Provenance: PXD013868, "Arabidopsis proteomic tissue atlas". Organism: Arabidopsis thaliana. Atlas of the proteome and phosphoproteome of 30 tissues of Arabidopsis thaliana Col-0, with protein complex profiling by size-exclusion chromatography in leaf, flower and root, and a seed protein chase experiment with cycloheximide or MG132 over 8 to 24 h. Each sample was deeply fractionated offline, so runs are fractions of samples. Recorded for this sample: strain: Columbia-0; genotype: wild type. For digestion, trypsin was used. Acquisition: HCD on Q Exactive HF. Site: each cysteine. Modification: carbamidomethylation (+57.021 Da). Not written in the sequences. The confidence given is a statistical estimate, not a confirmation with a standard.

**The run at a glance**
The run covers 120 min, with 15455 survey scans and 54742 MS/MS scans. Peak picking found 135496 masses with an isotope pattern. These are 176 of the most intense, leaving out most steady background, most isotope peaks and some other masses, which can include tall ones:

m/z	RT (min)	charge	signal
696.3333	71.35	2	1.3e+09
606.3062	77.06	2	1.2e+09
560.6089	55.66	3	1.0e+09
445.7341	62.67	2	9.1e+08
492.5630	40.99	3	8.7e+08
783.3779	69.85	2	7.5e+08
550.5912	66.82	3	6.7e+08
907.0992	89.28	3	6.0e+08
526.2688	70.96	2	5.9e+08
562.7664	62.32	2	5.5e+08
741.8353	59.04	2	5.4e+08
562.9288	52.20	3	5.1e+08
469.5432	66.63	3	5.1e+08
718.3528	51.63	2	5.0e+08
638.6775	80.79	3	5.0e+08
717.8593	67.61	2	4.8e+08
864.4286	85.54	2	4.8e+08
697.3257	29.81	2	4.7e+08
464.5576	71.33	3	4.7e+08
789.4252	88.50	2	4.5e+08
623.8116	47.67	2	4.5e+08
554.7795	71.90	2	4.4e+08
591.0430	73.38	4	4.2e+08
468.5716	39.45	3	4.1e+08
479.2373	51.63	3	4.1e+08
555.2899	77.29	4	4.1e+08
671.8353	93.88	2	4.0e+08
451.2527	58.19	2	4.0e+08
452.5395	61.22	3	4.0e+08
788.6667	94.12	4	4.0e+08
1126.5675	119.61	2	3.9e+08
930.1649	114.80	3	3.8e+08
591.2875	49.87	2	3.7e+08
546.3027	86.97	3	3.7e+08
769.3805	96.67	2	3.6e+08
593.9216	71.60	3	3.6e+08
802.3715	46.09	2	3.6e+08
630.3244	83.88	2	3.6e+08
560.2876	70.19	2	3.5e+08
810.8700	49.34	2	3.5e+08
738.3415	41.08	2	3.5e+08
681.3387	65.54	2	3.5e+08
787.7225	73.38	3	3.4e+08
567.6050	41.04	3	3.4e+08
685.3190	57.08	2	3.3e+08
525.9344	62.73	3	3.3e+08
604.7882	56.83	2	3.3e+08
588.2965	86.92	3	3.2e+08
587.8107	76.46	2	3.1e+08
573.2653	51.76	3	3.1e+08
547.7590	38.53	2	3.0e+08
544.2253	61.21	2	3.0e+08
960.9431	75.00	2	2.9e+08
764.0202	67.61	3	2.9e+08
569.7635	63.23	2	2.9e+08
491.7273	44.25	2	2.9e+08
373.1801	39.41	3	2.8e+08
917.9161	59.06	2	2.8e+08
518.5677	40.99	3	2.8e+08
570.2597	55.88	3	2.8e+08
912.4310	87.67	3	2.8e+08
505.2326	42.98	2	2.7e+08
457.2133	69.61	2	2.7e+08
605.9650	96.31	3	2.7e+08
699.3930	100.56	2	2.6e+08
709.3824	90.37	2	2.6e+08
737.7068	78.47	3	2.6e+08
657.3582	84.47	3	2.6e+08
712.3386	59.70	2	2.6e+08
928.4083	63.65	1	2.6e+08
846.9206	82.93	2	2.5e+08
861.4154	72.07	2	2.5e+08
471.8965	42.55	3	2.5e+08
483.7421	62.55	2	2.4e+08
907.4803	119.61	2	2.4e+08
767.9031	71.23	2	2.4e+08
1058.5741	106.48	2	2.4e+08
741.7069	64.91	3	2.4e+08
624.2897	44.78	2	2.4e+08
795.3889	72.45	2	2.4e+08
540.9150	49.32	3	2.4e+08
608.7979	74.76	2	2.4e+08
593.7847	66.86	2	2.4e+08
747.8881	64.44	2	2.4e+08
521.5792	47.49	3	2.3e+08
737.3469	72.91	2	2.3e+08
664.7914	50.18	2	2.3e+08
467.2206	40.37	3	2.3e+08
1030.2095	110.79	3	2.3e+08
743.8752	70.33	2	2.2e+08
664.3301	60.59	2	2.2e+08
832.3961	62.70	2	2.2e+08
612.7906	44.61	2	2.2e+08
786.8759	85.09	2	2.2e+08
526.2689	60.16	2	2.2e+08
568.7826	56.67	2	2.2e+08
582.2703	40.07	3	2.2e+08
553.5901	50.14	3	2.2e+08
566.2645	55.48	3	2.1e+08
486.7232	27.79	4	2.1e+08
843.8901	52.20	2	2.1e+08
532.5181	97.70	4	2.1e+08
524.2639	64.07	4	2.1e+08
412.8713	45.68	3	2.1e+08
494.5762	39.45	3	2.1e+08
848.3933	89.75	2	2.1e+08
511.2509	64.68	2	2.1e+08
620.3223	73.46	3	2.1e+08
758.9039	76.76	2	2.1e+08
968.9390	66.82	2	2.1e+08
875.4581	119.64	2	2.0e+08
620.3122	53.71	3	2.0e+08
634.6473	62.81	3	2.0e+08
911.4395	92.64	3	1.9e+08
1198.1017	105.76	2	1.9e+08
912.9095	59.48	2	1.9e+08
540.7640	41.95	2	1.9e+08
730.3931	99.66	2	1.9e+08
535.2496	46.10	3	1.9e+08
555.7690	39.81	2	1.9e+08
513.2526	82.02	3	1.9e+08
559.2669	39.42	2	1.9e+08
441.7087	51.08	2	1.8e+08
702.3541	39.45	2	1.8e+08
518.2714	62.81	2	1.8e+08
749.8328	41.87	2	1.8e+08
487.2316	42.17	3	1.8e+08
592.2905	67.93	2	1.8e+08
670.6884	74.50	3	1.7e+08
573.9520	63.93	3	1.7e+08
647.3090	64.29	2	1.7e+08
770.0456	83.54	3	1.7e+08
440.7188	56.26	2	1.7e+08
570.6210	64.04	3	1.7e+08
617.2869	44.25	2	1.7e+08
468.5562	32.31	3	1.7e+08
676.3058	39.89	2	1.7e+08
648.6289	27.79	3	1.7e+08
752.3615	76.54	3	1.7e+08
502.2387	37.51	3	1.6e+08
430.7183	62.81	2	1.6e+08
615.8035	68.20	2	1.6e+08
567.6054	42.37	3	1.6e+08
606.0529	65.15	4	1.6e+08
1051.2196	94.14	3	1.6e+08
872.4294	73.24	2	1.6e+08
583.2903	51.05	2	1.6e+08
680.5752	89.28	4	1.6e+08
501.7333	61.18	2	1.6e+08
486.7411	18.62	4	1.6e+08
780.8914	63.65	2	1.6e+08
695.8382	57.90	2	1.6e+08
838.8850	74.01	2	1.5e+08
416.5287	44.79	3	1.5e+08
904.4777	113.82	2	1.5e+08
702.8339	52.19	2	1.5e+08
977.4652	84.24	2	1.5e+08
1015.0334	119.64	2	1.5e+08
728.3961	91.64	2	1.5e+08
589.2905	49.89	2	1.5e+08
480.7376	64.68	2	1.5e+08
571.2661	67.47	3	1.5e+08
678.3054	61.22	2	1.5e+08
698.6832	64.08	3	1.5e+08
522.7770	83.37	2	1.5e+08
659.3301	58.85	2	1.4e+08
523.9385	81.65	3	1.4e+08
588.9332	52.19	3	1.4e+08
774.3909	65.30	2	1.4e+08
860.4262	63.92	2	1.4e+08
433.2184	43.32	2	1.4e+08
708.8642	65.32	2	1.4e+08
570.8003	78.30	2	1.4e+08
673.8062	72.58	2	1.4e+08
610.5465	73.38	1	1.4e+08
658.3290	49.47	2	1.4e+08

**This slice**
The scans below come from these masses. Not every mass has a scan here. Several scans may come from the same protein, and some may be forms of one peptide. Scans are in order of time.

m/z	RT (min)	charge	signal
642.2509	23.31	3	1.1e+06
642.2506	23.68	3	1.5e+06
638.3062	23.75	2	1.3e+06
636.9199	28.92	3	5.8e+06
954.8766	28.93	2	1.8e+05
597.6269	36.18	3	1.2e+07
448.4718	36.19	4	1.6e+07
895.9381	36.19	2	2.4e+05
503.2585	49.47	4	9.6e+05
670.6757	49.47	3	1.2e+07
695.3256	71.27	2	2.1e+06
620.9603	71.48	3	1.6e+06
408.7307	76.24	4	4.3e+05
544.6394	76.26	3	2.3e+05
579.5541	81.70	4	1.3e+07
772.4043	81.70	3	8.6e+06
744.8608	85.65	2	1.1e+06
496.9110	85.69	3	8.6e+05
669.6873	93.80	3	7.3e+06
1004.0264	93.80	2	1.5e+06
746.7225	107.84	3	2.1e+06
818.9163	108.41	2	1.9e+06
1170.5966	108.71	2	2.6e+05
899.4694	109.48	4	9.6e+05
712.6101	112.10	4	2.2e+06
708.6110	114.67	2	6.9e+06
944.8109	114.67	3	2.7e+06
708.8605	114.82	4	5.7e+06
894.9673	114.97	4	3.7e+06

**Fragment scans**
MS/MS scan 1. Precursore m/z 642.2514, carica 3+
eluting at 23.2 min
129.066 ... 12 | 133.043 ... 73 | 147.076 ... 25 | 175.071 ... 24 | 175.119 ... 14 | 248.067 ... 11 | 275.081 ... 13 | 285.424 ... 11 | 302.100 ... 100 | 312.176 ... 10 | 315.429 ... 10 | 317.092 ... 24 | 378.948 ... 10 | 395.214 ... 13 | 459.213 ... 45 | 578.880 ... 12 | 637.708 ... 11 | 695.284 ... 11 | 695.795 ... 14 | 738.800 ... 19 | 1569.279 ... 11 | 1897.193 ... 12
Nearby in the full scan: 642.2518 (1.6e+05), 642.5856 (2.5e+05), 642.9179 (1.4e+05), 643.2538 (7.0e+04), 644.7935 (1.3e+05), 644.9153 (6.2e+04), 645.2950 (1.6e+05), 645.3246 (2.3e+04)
Assigned peaks:
ion	m/z
y1	175.119
y2	312.176
y3	459.213
y12^2+	695.284
y13^2+	738.800
b2	175.071
y3-CH4SO	395.214
b3-H2O	317.092
a2	147.076
imm C(cam)	133.043
Potential peptides:
- SSCNSGSEEENDAVM[Oxidation]HR, highly likely, 90%
Protein: At4g01000 (At4g01000, Q9SV28)

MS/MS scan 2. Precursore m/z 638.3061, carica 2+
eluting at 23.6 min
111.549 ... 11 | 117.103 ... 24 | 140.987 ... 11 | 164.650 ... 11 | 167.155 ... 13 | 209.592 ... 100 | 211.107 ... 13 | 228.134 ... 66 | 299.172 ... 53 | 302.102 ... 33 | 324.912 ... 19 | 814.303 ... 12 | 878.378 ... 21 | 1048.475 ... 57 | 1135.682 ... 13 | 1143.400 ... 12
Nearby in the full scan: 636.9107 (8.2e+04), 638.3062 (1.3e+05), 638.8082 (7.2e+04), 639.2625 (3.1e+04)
Assigned peaks:
ion	m/z
y7	878.378
y9	1048.475
b2	228.134
b3	299.172
b2-NH3	211.107
Potential peptides:
- VQAVEEESEQK, highly likely, 90%
Protein: C2 and GRAM domain-containing protein At1g03370 (At1g03370, Q9ZVT9)

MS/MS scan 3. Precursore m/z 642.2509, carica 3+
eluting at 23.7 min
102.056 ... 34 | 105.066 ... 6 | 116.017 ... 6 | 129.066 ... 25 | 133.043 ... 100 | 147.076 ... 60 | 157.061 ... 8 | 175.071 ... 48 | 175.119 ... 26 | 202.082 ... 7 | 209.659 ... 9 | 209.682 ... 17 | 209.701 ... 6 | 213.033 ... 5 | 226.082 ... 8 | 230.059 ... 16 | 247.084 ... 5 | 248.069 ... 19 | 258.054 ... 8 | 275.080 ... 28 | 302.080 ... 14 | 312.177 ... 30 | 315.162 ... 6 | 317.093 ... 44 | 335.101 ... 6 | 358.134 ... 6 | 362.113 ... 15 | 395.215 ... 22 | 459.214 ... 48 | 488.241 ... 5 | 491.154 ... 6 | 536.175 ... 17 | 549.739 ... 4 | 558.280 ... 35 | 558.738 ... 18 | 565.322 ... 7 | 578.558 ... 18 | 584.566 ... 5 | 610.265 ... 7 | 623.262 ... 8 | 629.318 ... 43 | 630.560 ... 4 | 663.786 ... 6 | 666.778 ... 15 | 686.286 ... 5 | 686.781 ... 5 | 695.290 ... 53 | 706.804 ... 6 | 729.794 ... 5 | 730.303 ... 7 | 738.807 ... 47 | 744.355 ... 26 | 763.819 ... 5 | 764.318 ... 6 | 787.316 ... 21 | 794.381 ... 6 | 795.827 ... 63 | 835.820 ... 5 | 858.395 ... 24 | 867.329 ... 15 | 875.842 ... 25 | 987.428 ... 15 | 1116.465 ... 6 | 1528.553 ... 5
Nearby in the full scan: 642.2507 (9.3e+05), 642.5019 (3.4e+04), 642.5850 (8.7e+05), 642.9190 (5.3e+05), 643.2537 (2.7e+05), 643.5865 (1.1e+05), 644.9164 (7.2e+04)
Same precursor as scan 1. The peaks in common include that scan's b2, y1, y2, y3, y12^2+ and y13^2+.
Assigned peaks:
ion	m/z
y1	175.119
y2	312.177
y3	459.214
y4	558.280
y5	629.318
y5^2+	315.162
y6	744.355
y7	858.395
y8	987.428
y9	1116.465
y9^2+	558.738
y10^2+	623.262
y11^2+	666.778
y12^2+	695.290
y13^2+	738.807
y14^2+	795.827
y15^2+	875.842
b2	175.071
b3	335.101
b5	536.175
y3-CH4SO	395.215
y5-CH4SO	565.322
y9-H2O^2+	549.739
y12-H2O^2+	686.286
y12-NH3^2+	686.781
y13-CH4SO^2+	706.804
y13-H2O^2+	729.794
y14-NH3^2+	787.316
y15-NH3^2+	867.329
b2-H2O	157.061
b3-H2O	317.093
a2	147.076
NS internal	202.082
SC-H2O internal	230.059
CN-CO internal	247.084
SC internal	248.069
CN internal	275.080
SCN internal	362.113
imm E	102.056
imm C(cam)	133.043
Potential peptides:
- SSCNSGSEEENDAVM[Oxidation]HR, almost certain, 99%
Protein: At4g01000 (At4g01000, Q9SV28)

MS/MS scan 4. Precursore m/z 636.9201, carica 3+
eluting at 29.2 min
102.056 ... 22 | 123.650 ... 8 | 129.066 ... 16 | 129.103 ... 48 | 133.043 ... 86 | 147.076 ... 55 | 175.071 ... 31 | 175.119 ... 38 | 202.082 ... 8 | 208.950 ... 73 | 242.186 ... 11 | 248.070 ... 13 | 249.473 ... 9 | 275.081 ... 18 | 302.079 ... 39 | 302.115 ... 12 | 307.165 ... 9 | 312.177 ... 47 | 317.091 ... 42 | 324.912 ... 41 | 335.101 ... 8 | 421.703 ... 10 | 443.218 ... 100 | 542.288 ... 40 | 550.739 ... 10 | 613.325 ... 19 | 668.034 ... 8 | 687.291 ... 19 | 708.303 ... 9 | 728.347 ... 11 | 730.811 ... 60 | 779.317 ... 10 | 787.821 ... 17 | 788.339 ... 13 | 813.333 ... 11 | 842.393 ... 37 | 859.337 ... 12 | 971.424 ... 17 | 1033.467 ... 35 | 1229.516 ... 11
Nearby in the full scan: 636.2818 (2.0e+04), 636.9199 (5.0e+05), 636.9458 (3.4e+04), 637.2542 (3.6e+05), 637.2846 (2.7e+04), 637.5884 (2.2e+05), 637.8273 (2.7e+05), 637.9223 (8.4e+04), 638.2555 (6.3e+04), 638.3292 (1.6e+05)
Against scan 3, this peptide measures about 15.99 Da lighter. The peaks in common include scan 3's b2, b3, y1 and y2. Shifted by that mass, divided by the ion's charge: scan 3's y3 to 443.218, y4 to 542.288, y5 to 613.325, y5^2+ to 307.165, y6 to 728.347.
Assigned peaks:
ion	m/z
y1	175.119
y2	312.177
y3	443.218
y4	542.288
y5	613.325
y5^2+	307.165
y6	728.347
y7	842.393
y7^2+	421.703
y8	971.424
y9^2+	550.739
y10	1229.516
y12^2+	687.291
y13^2+	730.811
y14^2+	787.821
b2	175.071
b3	335.101
y14-NH3^2+	779.317
y15-NH3^2+	859.337
b3-H2O	317.091
a2	147.076
NS internal	202.082
SC internal	248.070
CN internal	275.081
imm E	102.056
imm C(cam)	133.043
Potential peptides:
- SSCNSGSEEENDAVMHR, almost certain, 99%
Protein: At4g01000 (At4g01000, Q9SV28)

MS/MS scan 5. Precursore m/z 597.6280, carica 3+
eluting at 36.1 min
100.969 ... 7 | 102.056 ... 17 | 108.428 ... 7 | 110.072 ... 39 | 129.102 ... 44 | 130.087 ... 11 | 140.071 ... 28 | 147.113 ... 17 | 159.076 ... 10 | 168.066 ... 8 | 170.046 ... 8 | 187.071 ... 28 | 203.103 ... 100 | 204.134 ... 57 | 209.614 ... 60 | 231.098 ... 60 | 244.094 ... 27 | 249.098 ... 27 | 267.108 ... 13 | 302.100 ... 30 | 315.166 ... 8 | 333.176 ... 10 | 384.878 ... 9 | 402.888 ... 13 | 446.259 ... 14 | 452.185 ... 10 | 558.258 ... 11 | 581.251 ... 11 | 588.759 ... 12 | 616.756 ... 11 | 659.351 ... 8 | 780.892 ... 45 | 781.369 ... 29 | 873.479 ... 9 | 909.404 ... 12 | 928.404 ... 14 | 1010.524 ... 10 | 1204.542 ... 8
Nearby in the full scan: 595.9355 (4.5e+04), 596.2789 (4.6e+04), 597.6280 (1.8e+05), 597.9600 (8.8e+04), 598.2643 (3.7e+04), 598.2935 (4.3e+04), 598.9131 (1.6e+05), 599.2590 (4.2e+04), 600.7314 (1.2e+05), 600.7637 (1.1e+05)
Assigned peaks:
ion	m/z
y1	147.113
y2	204.134
y3	333.176
y4	446.259
y8	873.479
y9	1010.524
y12^2+	659.351
y14^2+	780.892
b2	231.098
b10^2+	581.251
y1-H2O	129.102
y1-NH3	130.087
y3-H2O	315.166
a2	203.103
EG-CO internal	159.076
EG internal	187.071
EN internal	244.094
NEAH internal	452.185
imm E	102.056
imm H	110.072
Potential peptides:
- TENEAHVHNEALLEGK, almost certain, 99%
Protein: Mitochondrial ATP synthase D chain-related protein (At2g38580, Q682E1)

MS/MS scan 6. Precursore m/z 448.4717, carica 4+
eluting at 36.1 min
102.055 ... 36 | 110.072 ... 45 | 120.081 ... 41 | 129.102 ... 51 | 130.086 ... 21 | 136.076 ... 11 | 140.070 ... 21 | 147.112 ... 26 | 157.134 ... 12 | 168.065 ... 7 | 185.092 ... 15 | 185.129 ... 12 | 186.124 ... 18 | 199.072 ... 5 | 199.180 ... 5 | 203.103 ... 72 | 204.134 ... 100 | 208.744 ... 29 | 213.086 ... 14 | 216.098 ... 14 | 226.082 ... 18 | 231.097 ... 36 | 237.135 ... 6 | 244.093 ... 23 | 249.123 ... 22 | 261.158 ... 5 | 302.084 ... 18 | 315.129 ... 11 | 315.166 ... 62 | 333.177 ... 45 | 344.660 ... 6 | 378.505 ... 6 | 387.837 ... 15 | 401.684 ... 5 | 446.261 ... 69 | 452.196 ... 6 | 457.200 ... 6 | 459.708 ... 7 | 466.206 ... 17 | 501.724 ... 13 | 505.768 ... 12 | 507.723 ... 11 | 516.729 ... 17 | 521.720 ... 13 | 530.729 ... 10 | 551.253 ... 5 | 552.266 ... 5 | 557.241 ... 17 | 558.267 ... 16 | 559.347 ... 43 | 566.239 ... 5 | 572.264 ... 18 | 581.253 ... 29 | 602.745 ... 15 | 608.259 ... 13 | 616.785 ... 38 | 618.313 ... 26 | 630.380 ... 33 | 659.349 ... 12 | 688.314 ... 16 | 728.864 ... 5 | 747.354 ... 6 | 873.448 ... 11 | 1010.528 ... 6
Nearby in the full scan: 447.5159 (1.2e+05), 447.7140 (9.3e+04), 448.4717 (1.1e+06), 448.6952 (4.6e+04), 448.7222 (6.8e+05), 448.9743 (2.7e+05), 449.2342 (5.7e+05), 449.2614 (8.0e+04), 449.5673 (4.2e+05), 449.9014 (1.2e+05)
The same neutral mass as scan 5, in a different charge state and at about the same time. The peaks in common include that scan's b2, b10^2+, y1, y2, y3, y4, y9 and y12^2+.
Assigned peaks:
ion	m/z
y1	147.112
y2	204.134
y3	333.177
y4	446.261
y5	559.347
y6	630.380
y9	1010.528
y9^2+	505.768
y12^2+	659.349
b2	231.097
b8^2+	459.708
b9^2+	516.729
b10^2+	581.253
b10^3+	387.837
y1-H2O	129.102
y1-NH3	130.086
y2-H2O	186.124
y3-H2O	315.166
b2-H2O	213.086
b9-H2O^2+	507.723
b11-NH3^2+	608.259
a2	203.103
AL-CO internal	157.134
AL internal	185.129
EN-CO internal	216.098
EN-H2O internal	226.082
HV internal	237.135
EN internal	244.093
NEA internal	315.129
imm E	102.055
imm H	110.072
Potential peptides:
- TENEAHVHNEALLEGK, almost certain, 99%
Protein: Mitochondrial ATP synthase D chain-related protein (At2g38580, Q682E1)

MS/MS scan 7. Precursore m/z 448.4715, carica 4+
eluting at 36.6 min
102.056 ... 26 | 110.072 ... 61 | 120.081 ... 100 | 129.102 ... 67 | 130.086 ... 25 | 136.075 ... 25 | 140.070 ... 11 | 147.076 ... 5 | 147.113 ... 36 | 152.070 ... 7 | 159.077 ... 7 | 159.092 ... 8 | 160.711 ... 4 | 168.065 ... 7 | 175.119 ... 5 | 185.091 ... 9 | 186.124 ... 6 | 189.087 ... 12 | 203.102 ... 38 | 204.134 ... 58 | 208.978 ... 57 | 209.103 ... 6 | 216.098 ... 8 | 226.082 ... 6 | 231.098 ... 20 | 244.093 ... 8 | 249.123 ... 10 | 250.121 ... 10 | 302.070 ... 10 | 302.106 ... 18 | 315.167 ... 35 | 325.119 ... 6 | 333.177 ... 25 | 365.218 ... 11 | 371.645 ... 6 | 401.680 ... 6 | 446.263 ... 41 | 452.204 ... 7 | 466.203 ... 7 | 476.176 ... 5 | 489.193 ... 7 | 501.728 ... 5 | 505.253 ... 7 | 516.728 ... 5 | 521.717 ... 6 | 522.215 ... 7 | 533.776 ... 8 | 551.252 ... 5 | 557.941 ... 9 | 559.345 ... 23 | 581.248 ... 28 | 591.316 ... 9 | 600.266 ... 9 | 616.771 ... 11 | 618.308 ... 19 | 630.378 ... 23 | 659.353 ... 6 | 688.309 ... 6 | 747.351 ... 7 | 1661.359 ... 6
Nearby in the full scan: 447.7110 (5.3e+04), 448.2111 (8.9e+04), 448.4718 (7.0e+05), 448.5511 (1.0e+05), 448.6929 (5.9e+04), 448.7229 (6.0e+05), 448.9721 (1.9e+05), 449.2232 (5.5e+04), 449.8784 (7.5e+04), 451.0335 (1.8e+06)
The same precursor as scan 6. The peaks in common include scan 6's b10^2+, y1, y2, y3, y4, y5, y6 and y12^2+.
Assigned peaks:
ion	m/z
y1	147.113
y2	204.134
y3	333.177
y4	446.263
y5	559.345
y6	630.378
y12^2+	659.353
b2	231.098
b9^2+	516.728
b10^2+	581.248
b11^2+	616.771
y1-H2O	129.102
y1-NH3	130.086
y2-H2O	186.124
y3-H2O	315.167
a2	203.102
AH internal	209.103
EN-CO internal	216.098
EN-H2O internal	226.082
EN internal	244.093
imm E	102.056
imm H	110.072
Potential peptides:
- TENEAHVHNEALLEGK, almost certain, 99%
Protein: Mitochondrial ATP synthase D chain-related protein (At2g38580, Q682E1)

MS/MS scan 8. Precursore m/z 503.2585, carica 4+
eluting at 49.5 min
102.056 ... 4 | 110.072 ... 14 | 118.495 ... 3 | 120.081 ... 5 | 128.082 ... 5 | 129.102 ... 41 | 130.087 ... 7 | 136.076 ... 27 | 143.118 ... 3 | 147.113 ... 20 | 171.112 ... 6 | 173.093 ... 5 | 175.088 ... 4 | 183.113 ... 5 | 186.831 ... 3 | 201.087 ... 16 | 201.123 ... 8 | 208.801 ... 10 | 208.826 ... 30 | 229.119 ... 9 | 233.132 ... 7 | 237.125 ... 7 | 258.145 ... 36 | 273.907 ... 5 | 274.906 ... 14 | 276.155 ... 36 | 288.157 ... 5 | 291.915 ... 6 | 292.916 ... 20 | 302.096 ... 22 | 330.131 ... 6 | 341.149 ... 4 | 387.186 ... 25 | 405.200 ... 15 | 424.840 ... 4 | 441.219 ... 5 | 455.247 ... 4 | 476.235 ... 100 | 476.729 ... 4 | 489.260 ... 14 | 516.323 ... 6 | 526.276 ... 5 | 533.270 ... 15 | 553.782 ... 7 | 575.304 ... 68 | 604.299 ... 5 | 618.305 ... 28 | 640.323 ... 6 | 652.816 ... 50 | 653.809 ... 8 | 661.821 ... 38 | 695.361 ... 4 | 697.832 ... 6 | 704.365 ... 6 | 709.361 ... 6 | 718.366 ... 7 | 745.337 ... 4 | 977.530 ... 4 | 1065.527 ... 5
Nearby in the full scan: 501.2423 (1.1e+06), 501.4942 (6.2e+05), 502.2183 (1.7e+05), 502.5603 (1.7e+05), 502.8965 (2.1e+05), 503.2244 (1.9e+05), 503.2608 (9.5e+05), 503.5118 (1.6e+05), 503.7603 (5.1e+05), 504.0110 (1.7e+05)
Assigned peaks:
ion	m/z
y1	147.113
y2	276.155
y3	405.200
y4	476.235
y5	575.304
y5^2+	288.157
b8	977.530
b8^2+	489.260
b9^2+	553.782
b10^2+	618.305
b11^2+	661.821
b12^2+	718.366
y1-H2O	129.102
y1-NH3	130.087
y2-H2O	258.145
y3-H2O	387.186
b11-H2O^2+	652.816
b12-H2O^2+	709.361
VA-CO internal	143.118
VA internal	171.112
AE-CO internal	173.093
SL-H2O internal	183.113
AE internal	201.087
SL internal	201.123
AEE internal	330.131
imm E	102.056
imm H	110.072
Potential peptides:
- KVQQLQHDEESLVAEEK, almost certain, 99%
Protein: Mitochondrial ATP synthase D chain-related protein (At2g38580, Q682E1)

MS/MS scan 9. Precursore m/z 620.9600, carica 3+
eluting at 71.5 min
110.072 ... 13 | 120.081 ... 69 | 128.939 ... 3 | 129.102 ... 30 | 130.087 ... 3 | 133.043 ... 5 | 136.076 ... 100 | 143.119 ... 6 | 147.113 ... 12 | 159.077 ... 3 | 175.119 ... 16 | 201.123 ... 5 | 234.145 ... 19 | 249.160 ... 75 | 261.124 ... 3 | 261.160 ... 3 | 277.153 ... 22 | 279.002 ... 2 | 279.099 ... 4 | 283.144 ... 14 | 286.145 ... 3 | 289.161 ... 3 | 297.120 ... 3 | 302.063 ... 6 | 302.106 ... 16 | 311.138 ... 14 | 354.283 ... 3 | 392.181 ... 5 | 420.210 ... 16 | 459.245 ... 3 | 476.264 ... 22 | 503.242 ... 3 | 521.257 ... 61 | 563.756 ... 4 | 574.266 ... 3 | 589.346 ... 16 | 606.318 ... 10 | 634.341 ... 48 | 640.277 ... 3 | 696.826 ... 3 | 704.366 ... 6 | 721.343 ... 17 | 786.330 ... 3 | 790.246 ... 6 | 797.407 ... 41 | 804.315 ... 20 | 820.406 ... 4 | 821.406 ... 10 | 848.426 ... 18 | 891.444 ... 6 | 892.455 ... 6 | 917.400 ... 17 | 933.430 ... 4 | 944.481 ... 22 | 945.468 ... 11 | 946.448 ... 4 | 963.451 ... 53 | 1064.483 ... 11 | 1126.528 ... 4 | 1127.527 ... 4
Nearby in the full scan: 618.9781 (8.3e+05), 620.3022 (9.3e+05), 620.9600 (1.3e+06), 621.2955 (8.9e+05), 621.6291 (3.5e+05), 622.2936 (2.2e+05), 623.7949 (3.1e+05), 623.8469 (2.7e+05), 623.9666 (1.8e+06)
Assigned peaks:
ion	m/z
y1	147.113
y4	420.210
b2	277.153
b10	1126.528
y1-H2O	129.102
y1-NH3	130.087
y9-H2O	946.448
a2	249.160
imm F	120.081
imm Y	136.076
b10 isotope	1127.527
Potential peptides:
- LYFQSSGNQTDSIASDK, about even, 45%
Protein: hypothetical protein (AT9943_LOCUS14534, A0A7G2EZ71), if the peptide is right

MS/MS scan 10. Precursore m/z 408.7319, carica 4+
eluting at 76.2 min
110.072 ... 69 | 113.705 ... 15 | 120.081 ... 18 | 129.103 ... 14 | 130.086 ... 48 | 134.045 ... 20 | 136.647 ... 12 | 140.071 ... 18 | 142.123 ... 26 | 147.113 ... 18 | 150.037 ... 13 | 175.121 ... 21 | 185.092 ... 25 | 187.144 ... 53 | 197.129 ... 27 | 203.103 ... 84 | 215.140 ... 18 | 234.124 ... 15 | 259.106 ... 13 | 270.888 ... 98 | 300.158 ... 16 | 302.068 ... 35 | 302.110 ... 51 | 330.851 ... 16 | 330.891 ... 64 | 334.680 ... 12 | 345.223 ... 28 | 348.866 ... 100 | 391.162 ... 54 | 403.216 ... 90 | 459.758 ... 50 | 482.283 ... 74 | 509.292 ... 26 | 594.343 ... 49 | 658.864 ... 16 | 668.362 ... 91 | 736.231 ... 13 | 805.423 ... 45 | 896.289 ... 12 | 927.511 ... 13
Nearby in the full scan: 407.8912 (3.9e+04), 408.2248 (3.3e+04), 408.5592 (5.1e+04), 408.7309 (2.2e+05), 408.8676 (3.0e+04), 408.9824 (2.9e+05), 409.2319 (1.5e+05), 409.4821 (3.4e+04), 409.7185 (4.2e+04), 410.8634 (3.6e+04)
Assigned peaks:
ion	m/z
y1	175.121
y3	345.223
y4	482.283
y5	668.362
y5^2+	334.680
y6	805.423
y6^2+	403.216
y7^2+	459.758
y8^2+	509.292
y10^2+	594.343
y11^2+	658.864
b2	215.140
b2-H2O	197.129
a2	187.144
TT-H2O internal	185.092
TT internal	203.103
EGL internal	300.158
imm H	110.072
Potential peptides:
- LTTEGLVIHWHGIR, almost certain, 99%
Protein: L-ascorbate oxidase (AN1_LOCUS22906, A0A654G353)

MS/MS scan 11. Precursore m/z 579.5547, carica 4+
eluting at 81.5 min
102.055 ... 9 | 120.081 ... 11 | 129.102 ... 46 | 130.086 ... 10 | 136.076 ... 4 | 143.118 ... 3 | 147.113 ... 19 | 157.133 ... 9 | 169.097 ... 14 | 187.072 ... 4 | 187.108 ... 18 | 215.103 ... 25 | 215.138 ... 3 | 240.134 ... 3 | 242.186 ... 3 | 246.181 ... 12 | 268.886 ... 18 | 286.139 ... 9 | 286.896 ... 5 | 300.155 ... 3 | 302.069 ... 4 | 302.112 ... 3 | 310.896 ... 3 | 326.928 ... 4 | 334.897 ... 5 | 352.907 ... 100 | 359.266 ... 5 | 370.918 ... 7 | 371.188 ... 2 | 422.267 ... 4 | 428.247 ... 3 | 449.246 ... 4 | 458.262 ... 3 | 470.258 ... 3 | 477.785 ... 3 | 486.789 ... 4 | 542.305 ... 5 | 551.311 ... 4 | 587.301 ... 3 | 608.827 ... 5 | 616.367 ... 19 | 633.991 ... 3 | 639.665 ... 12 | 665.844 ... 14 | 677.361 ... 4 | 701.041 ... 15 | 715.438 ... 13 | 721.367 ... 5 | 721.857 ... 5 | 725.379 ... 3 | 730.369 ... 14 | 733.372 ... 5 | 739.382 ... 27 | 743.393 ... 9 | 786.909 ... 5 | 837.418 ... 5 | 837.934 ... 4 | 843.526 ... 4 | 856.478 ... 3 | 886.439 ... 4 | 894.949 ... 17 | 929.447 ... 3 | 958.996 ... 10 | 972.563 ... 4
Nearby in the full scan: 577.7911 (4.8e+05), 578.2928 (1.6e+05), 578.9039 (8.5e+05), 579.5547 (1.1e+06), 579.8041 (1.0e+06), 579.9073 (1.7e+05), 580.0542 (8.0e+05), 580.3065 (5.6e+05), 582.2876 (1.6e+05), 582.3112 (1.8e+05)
Assigned peaks:
ion	m/z
y1	147.113
y2	246.181
y3	359.266
y6	616.367
y7	715.438
y8	843.526
y8^2+	422.267
y9	972.563
y9^2+	486.789
y10^2+	551.311
y11^2+	608.827
y12^2+	665.844
y13^2+	730.369
y14^2+	786.909
y16^2+	894.949
y17^2+	958.996
y17^3+	639.665
y18^3+	677.361
y19^3+	701.041
y20^3+	739.382
b2	215.103
b3	286.139
b7	743.393
b8	856.478
y1-H2O	129.102
y1-NH3	130.086
y9-H2O^2+	477.785
y10-H2O^2+	542.305
y13-H2O^2+	721.367
y13-NH3^2+	721.857
y16-NH3^2+	886.439
b7-H2O	725.379
a2	187.108
DA internal	187.072
TL internal	215.138
IK internal	242.186
DAI internal	300.155
DAIK internal	428.247
IKDT internal	458.262
imm E	102.055
Potential peptides:
- VDAIKDTLENDEEKVGAEIVK, almost certain, 99%
Protein: Chaperonin 60 subunit beta 2, chloroplastic (CPN60B2, Q9LJE4)

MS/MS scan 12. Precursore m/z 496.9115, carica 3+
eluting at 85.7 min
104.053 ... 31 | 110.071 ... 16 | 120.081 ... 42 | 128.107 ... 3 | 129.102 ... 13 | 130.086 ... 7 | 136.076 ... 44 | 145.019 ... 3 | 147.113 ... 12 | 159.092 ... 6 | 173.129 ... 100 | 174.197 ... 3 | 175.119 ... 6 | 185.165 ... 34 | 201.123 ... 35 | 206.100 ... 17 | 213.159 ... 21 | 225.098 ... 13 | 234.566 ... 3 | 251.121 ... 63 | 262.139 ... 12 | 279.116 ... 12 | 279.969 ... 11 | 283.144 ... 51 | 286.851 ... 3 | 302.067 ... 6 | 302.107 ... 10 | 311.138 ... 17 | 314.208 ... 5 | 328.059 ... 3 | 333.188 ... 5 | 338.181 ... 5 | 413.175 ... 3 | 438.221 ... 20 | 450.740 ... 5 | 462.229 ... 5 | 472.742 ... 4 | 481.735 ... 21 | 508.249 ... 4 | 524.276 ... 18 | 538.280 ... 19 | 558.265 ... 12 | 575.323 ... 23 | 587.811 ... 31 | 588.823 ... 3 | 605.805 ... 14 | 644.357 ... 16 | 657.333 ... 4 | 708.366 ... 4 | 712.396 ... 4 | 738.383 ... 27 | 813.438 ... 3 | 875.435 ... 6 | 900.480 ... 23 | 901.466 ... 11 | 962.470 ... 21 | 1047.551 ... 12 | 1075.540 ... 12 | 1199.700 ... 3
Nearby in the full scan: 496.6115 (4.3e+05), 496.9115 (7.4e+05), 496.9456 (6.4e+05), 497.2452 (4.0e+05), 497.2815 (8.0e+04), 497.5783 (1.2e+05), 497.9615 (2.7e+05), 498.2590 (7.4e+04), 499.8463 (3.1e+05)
Assigned peaks:
ion	m/z
y1	147.113
y2	262.139
y6	712.396
y7	813.438
y8	900.480
y8^2+	450.740
y9	1047.551
y9^2+	524.276
y10^2+	605.805
b2	279.116
y1-H2O	129.102
y1-NH3	130.086
a2	251.121
HSL internal	338.181
STHS internal	413.175
imm M	104.053
imm H	110.071
imm F	120.081
imm Y	136.076
Potential peptides:
- MFYFSTHSLLDK, almost certain, 99%
Protein: Fructokinase-like 2, chloroplastic (FLN2, F4I0K2)
Probably mixed in: SLIVLSHYLETGR, 3+, precursor 496.61. Ions: y1 175.119, b2 201.123, b3 314.208, y3 333.188, y4 462.229, y7 875.435, y8 962.470

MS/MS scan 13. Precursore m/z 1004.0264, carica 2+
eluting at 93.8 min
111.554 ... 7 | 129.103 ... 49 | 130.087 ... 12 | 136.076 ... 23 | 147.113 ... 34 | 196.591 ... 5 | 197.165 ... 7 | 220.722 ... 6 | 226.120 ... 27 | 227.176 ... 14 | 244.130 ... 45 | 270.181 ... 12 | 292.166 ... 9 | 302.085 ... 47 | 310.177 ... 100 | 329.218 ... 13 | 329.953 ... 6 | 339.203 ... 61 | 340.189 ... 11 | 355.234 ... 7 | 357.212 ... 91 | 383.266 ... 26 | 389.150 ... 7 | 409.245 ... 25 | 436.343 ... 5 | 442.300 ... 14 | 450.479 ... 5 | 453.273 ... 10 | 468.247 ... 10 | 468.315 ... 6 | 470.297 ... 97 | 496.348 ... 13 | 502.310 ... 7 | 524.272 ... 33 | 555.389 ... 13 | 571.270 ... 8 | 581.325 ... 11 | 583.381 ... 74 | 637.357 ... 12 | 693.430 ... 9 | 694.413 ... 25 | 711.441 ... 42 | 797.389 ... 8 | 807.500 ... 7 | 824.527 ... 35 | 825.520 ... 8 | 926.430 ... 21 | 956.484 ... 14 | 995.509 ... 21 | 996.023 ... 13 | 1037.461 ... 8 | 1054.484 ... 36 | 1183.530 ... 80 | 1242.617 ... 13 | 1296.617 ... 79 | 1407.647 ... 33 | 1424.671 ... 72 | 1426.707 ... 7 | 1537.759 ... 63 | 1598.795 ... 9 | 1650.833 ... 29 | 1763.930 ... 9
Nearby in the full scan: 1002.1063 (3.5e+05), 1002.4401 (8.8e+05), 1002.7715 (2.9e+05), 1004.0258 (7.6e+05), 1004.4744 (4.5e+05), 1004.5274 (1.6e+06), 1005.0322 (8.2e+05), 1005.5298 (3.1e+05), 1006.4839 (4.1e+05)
Assigned peaks:
ion	m/z
y1	147.113
y2	310.177
y3	409.245
y4	524.272
y5	637.357
y6	797.389
y7	926.430
y8	1054.484
y9	1183.530
y10	1296.617
y11	1424.671
y12	1537.759
y13	1650.833
y14	1763.930
b2	244.130
b3	357.212
b4	470.297
b5	583.381
b6	711.441
b7	824.527
y1-H2O	129.103
y1-NH3	130.087
y2-H2O	292.166
y8-NH3	1037.461
y11-NH3	1407.647
b2-H2O	226.120
b3-H2O	339.203
b3-NH3	340.189
b4-NH3	453.273
b6-H2O	693.430
b6-NH3	694.413
b7-NH3	807.500
a3	329.218
a4	442.300
a5	555.389
parent-NH3^2+	995.509
LL internal	227.176
LLQ internal	355.234
CLD internal	389.150
imm Y	136.076
Potential peptides:
- DKLLLQIEQECLDVYK, almost certain, 99%
Protein: 65-kDa microtubule-associated protein 1 (MAP65-1, Q9FLP0)

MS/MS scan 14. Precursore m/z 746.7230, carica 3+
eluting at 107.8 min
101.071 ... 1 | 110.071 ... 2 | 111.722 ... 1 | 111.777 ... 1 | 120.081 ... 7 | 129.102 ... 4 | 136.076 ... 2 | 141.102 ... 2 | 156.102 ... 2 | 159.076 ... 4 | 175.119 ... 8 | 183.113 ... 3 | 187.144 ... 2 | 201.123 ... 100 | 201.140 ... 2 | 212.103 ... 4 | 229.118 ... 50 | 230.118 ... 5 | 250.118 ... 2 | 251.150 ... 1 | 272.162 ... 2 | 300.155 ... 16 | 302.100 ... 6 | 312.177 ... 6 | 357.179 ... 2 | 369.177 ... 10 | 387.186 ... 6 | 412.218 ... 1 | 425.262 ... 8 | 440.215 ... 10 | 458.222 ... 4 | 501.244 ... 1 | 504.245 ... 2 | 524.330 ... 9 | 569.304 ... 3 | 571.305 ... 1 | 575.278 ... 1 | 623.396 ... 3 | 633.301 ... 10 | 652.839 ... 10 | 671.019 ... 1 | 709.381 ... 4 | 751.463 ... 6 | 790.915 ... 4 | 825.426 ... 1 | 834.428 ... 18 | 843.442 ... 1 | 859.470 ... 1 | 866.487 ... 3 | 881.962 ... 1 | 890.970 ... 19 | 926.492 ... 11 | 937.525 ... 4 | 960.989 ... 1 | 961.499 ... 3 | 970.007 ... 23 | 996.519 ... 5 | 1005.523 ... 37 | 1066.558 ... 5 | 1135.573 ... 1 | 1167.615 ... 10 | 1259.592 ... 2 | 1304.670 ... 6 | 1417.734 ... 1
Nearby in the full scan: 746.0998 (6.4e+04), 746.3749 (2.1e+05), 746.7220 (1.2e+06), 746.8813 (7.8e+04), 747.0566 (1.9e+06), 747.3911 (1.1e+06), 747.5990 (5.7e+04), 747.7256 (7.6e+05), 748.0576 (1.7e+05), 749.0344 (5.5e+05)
Assigned peaks:
ion	m/z
y1	175.119
y2	312.177
y3	425.262
y4	524.330
y5	623.396
y6	751.463
y7	866.487
y8	937.525
y9	1066.558
y10	1167.615
y11	1304.670
y11^2+	652.839
y12	1417.734
y12^2+	709.381
y13^2+	790.915
y14^2+	834.428
y15^2+	890.970
y16^2+	926.492
y17^2+	970.007
y18^2+	1005.523
b2	229.118
b3	300.155
b4	387.186
b5	458.222
b6	571.305
y14-H2O^2+	825.426
y15-H2O^2+	881.962
y17-H2O^2+	960.989
y17-NH3^2+	961.499
y18-H2O^2+	996.519
b4-H2O	369.177
b5-H2O	440.215
a2	201.123
a3	272.162
AS internal	159.076
LH internal	251.150
SYLH internal	501.244
imm Q	101.071
imm H	110.071
imm Y	136.076
Potential peptides:
- DIASALSYLHTEADQVVIHR, almost certain, 99%
Protein: L-type lectin-domain containing receptor kinase I.7 (LECRK17, Q9LSS0)

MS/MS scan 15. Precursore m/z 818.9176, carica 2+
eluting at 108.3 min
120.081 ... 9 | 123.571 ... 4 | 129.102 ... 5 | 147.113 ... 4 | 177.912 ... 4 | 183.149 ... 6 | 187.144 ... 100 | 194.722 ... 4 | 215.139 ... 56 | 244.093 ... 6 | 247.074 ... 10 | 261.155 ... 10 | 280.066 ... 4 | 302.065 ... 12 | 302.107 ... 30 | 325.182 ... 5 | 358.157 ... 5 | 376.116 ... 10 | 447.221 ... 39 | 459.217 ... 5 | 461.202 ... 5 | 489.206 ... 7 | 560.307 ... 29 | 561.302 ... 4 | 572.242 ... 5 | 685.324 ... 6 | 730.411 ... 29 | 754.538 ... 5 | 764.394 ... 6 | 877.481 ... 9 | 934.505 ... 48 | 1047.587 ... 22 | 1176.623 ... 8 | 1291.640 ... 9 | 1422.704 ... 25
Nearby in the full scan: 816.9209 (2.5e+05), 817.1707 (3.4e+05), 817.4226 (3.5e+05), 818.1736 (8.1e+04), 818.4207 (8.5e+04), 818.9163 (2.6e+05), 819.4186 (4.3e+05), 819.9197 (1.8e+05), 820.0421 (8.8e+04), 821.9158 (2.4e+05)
Assigned peaks:
ion	m/z
y1	147.113
y2	261.155
y4	447.221
y5	560.307
y7	730.411
y8	877.481
y9	934.505
y10	1047.587
y11	1176.623
y12	1291.640
y13	1422.704
b2	215.139
b4	461.202
y1-H2O	129.102
b5-H2O	572.242
b6-H2O	685.324
a2	187.144
EN internal	244.093
MD internal	247.074
MDE internal	376.116
IMDE internal	489.206
imm F	120.081
Potential peptides:
- TIMDELGFGIIGENK, almost certain, 99%
Protein: Outer envelope protein 64, mitochondrial (OM64, F4KCL7)

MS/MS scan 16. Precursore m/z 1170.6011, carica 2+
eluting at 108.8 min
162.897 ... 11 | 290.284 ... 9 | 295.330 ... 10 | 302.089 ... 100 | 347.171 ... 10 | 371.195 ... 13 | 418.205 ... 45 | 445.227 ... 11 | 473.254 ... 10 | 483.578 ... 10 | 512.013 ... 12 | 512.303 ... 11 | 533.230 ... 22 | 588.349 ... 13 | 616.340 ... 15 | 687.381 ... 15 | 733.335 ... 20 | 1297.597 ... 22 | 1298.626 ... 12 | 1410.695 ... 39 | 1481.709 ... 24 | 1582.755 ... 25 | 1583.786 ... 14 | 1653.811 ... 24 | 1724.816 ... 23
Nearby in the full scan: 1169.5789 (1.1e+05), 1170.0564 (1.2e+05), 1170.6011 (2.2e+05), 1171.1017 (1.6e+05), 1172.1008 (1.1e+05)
Assigned peaks:
ion	m/z
y4	418.205
y5	533.230
y7	733.335
y12	1297.597
y13	1410.695
y14	1481.709
y15	1582.755
y16	1653.811
y17	1724.816
b4	347.171
b7	616.340
b8	687.381
a7	588.349
Potential peptides:
- AAFGLGVAATALNSSLYTVDGGER, highly likely, 90%
Protein: Prohibitin-4, mitochondrial (PHB4, Q9LK25)

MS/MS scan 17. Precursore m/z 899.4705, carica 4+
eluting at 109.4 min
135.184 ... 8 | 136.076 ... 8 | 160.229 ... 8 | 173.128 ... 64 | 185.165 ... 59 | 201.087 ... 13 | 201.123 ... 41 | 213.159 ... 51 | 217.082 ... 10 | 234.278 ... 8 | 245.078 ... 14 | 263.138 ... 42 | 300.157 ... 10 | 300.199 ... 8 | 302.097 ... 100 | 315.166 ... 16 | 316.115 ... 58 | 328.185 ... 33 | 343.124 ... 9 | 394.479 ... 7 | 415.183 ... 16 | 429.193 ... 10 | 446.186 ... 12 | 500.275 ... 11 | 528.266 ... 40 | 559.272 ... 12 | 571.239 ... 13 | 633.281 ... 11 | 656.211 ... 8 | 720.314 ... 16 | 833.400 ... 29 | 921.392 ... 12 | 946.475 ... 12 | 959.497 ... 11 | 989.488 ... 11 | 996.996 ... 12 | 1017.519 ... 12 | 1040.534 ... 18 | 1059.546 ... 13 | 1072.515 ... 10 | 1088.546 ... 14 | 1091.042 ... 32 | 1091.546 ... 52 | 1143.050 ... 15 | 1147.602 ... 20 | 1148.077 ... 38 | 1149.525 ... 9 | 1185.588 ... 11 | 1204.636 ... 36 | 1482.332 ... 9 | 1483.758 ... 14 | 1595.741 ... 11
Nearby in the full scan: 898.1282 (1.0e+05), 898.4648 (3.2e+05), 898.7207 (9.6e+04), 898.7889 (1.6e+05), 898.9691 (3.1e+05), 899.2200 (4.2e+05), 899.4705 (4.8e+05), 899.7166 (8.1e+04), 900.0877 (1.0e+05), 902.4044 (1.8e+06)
Assigned peaks:
ion	m/z
y18^2+	996.996
y19^2+	1040.534
y20^2+	1091.042
y21^2+	1147.602
b2	213.159
b3	328.185
b5	528.266
b11	1072.515
b12	1185.588
y4-H2O	500.275
y17-H2O^2+	959.497
a2	185.165
EAV internal	300.157
DEA internal	316.115
DEAV internal	415.183
y20^2+ isotope	1091.546
Potential peptides:
- VLDEAVSSGVDIILTSGGVSM[Oxidation]GDRDFVKPLLEEK isolated at M+3, highly likely, 90%
Protein: Molybdopterin biosynthesis protein CNX1 (CNX1, Q39054)

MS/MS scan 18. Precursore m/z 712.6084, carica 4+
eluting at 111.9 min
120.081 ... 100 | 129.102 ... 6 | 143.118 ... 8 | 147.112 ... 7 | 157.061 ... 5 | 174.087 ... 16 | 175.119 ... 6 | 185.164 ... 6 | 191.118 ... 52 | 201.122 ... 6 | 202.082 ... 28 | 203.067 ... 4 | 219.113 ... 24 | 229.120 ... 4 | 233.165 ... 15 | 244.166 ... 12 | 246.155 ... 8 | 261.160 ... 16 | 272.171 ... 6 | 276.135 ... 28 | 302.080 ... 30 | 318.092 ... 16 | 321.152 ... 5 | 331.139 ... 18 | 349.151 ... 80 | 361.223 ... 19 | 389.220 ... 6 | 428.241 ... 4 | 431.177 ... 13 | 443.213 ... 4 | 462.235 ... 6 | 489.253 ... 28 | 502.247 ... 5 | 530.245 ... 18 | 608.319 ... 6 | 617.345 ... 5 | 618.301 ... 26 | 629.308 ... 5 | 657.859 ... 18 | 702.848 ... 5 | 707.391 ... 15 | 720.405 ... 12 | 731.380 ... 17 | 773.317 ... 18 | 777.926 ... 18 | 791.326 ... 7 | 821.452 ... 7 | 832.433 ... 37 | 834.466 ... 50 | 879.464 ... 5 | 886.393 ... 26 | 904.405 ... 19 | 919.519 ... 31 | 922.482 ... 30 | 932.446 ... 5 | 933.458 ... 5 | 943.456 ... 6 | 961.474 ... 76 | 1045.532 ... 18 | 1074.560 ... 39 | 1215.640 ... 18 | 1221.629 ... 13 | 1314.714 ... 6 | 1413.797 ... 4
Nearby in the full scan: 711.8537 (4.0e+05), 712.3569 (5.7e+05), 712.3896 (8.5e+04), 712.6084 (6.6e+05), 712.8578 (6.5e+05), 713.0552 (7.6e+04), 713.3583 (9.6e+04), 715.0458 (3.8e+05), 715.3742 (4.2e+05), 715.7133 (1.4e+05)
Assigned peaks:
ion	m/z
y1	147.112
y2	244.166
y5	617.345
y8	932.446
y9	1045.532
y11	1215.640
y11^2+	608.319
y12	1314.714
y12^2+	657.859
y13	1413.797
y13^2+	707.391
y15^2+	821.452
y17^2+	922.482
b7	791.326
b8	904.405
b9^2+	502.247
y1-H2O	129.102
b7-H2O	773.317
b8-H2O	886.393
Potential peptides:
- EAM[Oxidation]EKGELVSDDLVVGIIDEAMNKPK isolated at M+1, highly likely, 90%
Protein: Adenylate kinase 4 (ADK1, O82514)

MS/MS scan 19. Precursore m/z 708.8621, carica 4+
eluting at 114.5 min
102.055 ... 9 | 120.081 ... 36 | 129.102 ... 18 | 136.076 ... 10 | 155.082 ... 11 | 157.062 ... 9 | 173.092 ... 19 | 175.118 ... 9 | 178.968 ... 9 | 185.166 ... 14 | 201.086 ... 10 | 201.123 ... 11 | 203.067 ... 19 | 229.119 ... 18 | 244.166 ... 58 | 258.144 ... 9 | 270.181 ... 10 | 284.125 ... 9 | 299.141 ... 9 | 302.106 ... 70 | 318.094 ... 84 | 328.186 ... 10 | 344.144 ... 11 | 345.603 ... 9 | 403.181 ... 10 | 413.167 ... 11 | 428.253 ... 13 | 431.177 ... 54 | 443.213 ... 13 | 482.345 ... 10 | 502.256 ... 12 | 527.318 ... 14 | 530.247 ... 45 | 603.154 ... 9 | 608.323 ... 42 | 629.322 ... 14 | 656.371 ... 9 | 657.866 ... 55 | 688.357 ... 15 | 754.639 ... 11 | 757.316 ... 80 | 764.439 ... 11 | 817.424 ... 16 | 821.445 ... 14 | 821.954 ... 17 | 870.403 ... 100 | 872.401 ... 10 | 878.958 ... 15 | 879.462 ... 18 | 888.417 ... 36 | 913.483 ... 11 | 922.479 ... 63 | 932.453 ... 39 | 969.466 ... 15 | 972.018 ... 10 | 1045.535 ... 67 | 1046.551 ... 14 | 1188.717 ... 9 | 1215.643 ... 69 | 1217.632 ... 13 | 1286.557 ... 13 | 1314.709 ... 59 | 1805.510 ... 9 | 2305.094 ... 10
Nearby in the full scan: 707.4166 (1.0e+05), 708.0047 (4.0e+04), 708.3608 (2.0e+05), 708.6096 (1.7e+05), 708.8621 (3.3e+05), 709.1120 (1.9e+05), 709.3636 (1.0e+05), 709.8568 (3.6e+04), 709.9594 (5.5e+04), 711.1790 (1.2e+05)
Assigned peaks:
ion	m/z
y2	244.166
y7	817.424
y8	932.453
y9	1045.535
y11	1215.643
y11^2+	608.323
y12	1314.709
y12^2+	657.866
y15^2+	821.445
y16^2+	878.958
y17^2+	922.479
y18^2+	972.018
b2	201.086
b8	888.417
y1-H2O	129.102
y17-H2O^2+	913.483
b7-H2O	757.316
b8-H2O	870.403
b9-H2O	969.466
b12-H2O	1286.557
a1	102.055
a2	173.092
DL-CO internal	201.123
SD internal	203.067
DL internal	229.119
EK internal	258.144
VGI internal	270.181
SDD internal	318.094
DLV internal	328.186
DDL internal	344.144
KGEL internal	428.253
SDDL internal	431.177
DDLV internal	443.213
y15^2+ isotope	821.954
y16^2+ isotope	879.462
Potential peptides:
- EAMEKGELVSDDLVVGIIDEAMNKPK isolated at M+2, highly likely, 90%
Protein: Adenylate kinase 4 (ADK1, O82514)

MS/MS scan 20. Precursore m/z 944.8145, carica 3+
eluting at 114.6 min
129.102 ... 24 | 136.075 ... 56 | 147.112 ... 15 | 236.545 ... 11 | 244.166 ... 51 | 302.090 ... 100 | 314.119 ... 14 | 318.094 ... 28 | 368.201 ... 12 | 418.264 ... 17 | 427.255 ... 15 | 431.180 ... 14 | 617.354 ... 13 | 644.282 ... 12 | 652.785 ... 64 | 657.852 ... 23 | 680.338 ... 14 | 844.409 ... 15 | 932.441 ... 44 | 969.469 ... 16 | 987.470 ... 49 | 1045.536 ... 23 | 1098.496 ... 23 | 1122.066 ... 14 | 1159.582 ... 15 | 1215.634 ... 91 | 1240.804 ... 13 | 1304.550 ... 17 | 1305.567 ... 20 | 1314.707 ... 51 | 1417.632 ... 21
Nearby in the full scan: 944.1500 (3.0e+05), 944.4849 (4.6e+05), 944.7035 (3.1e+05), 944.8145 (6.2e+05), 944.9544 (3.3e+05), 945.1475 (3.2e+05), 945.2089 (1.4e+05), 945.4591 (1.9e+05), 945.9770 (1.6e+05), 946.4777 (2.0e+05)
Assigned peaks:
ion	m/z
y1	147.112
y2	244.166
y5	617.354
y8	932.441
y9	1045.536
y11	1215.634
y12	1314.707
y12^2+	657.852
b9	987.470
b12	1304.550
b12^2+	652.785
b13	1417.632
y1-H2O	129.102
b3-H2O	314.119
b9-H2O	969.469
b12-NH3^2+	644.282
SDD internal	318.094
DLVV internal	427.255
Potential peptides:
- EAMEKGELVSDDLVVGIIDEAMNKPK isolated at M+2, highly likely, 90%
Protein: Adenylate kinase 4 (ADK1, O82514)

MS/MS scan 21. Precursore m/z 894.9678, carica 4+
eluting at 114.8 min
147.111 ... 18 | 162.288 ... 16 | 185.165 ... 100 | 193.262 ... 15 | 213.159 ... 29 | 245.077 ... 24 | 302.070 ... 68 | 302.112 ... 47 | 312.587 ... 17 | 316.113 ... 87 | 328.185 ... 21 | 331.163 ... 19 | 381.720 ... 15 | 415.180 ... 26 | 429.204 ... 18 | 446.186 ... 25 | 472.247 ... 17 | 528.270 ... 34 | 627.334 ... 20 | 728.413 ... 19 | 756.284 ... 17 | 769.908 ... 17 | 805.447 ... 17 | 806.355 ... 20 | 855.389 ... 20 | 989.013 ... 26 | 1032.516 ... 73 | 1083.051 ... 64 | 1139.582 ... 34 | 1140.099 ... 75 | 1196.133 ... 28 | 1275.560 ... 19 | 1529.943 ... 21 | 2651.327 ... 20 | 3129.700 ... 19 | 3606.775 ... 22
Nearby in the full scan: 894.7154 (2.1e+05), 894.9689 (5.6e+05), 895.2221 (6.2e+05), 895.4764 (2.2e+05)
Assigned peaks:
ion	m/z
y1	147.111
y6	728.413
y18^2+	989.013
y19^2+	1032.516
y20^2+	1083.051
y21^2+	1139.582
y22^2+	1196.133
b2	213.159
b3	328.185
b5	528.270
b6	627.334
a2	185.165
DE internal	245.077
DEA internal	316.113
VSSG internal	331.163
DEAV internal	415.180
Potential peptides:
- VLDEAVSSGVDIILTSGGVSMGDRDFVKPLLEEK isolated at M+1, highly likely, 90%
Protein: Molybdopterin biosynthesis protein CNX1 (CNX1, Q39054)

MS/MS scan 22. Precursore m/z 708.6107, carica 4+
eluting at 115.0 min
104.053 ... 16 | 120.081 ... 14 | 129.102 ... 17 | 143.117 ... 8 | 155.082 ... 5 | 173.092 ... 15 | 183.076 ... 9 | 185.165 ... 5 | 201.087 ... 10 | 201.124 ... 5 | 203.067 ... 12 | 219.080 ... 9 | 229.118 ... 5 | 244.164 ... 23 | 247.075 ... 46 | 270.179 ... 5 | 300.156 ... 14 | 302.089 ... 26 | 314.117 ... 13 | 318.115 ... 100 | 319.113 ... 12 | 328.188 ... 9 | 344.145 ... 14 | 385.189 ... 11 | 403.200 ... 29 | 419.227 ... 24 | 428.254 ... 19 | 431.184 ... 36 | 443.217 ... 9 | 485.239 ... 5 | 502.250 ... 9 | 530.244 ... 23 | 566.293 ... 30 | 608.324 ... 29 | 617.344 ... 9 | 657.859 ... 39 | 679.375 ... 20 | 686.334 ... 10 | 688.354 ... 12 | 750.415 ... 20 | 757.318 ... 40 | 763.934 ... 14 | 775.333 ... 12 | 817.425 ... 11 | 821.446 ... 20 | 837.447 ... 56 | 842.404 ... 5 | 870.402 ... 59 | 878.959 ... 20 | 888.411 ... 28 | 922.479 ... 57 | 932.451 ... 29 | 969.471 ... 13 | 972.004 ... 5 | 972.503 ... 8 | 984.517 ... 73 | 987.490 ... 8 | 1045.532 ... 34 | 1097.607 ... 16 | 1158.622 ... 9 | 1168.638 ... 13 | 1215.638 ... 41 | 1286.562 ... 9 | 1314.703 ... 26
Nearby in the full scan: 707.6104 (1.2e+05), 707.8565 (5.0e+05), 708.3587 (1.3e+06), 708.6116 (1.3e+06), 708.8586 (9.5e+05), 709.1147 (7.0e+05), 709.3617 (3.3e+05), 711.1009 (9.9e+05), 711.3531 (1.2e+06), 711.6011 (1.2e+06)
Assigned peaks:
ion	m/z
y2	244.164
y5	617.344
y7	817.425
y8	932.451
y9	1045.532
y10	1158.622
y11	1215.638
y11^2+	608.324
y12	1314.703
y12^2+	657.859
y14^2+	763.934
y15^2+	821.446
y16^2+	878.959
y17^2+	922.479
y18^2+	972.004
b2	201.087
b7	775.333
b8	888.411
b9	987.490
y1-H2O	129.102
b2-H2O	183.076
b3-H2O	314.117
b7-H2O	757.318
b8-H2O	870.402
b9-H2O	969.471
b9-H2O^2+	485.239
b12-H2O	1286.562
a2	173.092
DL-CO internal	201.124
SD internal	203.067
DL internal	229.118
VGI internal	270.179
GEL internal	300.156
DLV internal	328.188
DDL internal	344.145
DDLV internal	443.217
imm M	104.053
y18^2+ isotope	972.503
Potential peptides:
- EAMEKGELVSDDLVVGIIDEAMNKPK isolated at M+1, almost certain, 99%
Protein: Adenylate kinase 4 (ADK1, O82514)

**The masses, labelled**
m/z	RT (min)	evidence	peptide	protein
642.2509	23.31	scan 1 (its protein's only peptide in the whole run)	SSCNSGSEEENDAVM[Oxidation]HR	At4g01000 (Q9SV28) (rests on one peptide)
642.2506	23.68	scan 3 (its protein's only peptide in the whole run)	SSCNSGSEEENDAVM[Oxidation]HR	At4g01000 (Q9SV28) (rests on one peptide)
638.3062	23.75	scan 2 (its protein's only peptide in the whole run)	VQAVEEESEQK	At1g03370 (rests on one peptide)
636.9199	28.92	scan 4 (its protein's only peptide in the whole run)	SSCNSGSEEENDAVMHR	At4g01000 (Q9SV28) (rests on one peptide)
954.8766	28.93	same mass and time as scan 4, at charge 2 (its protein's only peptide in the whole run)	SSCNSGSEEENDAVMHR	At4g01000 (Q9SV28) (rests on one peptide)
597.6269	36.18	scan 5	TENEAHVHNEALLEGK	Mitochondrial ATP synthase D chain-related protein (Q682E1)
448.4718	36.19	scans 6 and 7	TENEAHVHNEALLEGK	Mitochondrial ATP synthase D chain-related protein (Q682E1)
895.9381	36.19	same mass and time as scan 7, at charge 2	TENEAHVHNEALLEGK	Mitochondrial ATP synthase D chain-related protein (Q682E1)
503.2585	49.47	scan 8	KVQQLQHDEESLVAEEK	Mitochondrial ATP synthase D chain-related protein (Q682E1)
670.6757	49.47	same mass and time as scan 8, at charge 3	KVQQLQHDEESLVAEEK	Mitochondrial ATP synthase D chain-related protein (Q682E1)
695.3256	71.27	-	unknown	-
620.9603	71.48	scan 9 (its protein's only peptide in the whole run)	LYFQSSGNQTDSIASDK (only a guess)	hypothetical protein (A0A7G2EZ71), if the peptide is right (rests on one peptide)
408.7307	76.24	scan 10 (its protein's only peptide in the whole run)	LTTEGLVIHWHGIR	L-ascorbate oxidase (A0A654G353) (rests on one peptide)
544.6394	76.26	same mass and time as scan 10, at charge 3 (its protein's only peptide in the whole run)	LTTEGLVIHWHGIR	L-ascorbate oxidase (A0A654G353) (rests on one peptide)
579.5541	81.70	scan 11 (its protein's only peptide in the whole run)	VDAIKDTLENDEEKVGAEIVK	CPN60B2 (rests on one peptide)
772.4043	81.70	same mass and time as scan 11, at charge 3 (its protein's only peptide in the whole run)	VDAIKDTLENDEEKVGAEIVK	CPN60B2 (rests on one peptide)
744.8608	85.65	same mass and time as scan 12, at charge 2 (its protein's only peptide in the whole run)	MFYFSTHSLLDK	FLN2 (rests on one peptide)
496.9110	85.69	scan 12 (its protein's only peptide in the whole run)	MFYFSTHSLLDK	FLN2 (rests on one peptide)
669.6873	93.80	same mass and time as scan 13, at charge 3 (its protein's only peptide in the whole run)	DKLLLQIEQECLDVYK	MAP65-1 (rests on one peptide)
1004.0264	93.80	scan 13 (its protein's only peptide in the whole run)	DKLLLQIEQECLDVYK	MAP65-1 (rests on one peptide)
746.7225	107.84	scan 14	DIASALSYLHTEADQVVIHR	LECRK17
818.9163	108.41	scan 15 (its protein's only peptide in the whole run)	TIMDELGFGIIGENK	OM64 (rests on one peptide)
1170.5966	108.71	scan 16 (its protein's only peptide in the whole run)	AAFGLGVAATALNSSLYTVDGGER	PHB4 (rests on one peptide)
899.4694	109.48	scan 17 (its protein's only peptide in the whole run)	VLDEAVSSGVDIILTSGGVSM[Oxidation]GDRDFVKPLLEEK isolated at M+3	CNX1 (rests on one peptide)
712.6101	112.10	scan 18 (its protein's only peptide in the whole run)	EAM[Oxidation]EKGELVSDDLVVGIIDEAMNKPK isolated at M+1	ADK1 (rests on one peptide)
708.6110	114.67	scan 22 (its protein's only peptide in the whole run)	EAMEKGELVSDDLVVGIIDEAMNKPK isolated at M+1	ADK1 (rests on one peptide)
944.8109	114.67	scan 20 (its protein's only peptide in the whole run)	EAMEKGELVSDDLVVGIIDEAMNKPK isolated at M+2	ADK1 (rests on one peptide)
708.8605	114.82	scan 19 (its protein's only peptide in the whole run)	EAMEKGELVSDDLVVGIIDEAMNKPK isolated at M+2	ADK1 (rests on one peptide)
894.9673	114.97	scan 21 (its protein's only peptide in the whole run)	VLDEAVSSGVDIILTSGGVSMGDRDFVKPLLEEK isolated at M+1	CNX1 (rests on one peptide)

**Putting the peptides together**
- Scans 5, 6, 7 and 8: 2 peptides of Mitochondrial ATP synthase D chain-related protein (At2g38580, Q682E1). These scans cover residues 135-150 and 255-271 of its 482 residues.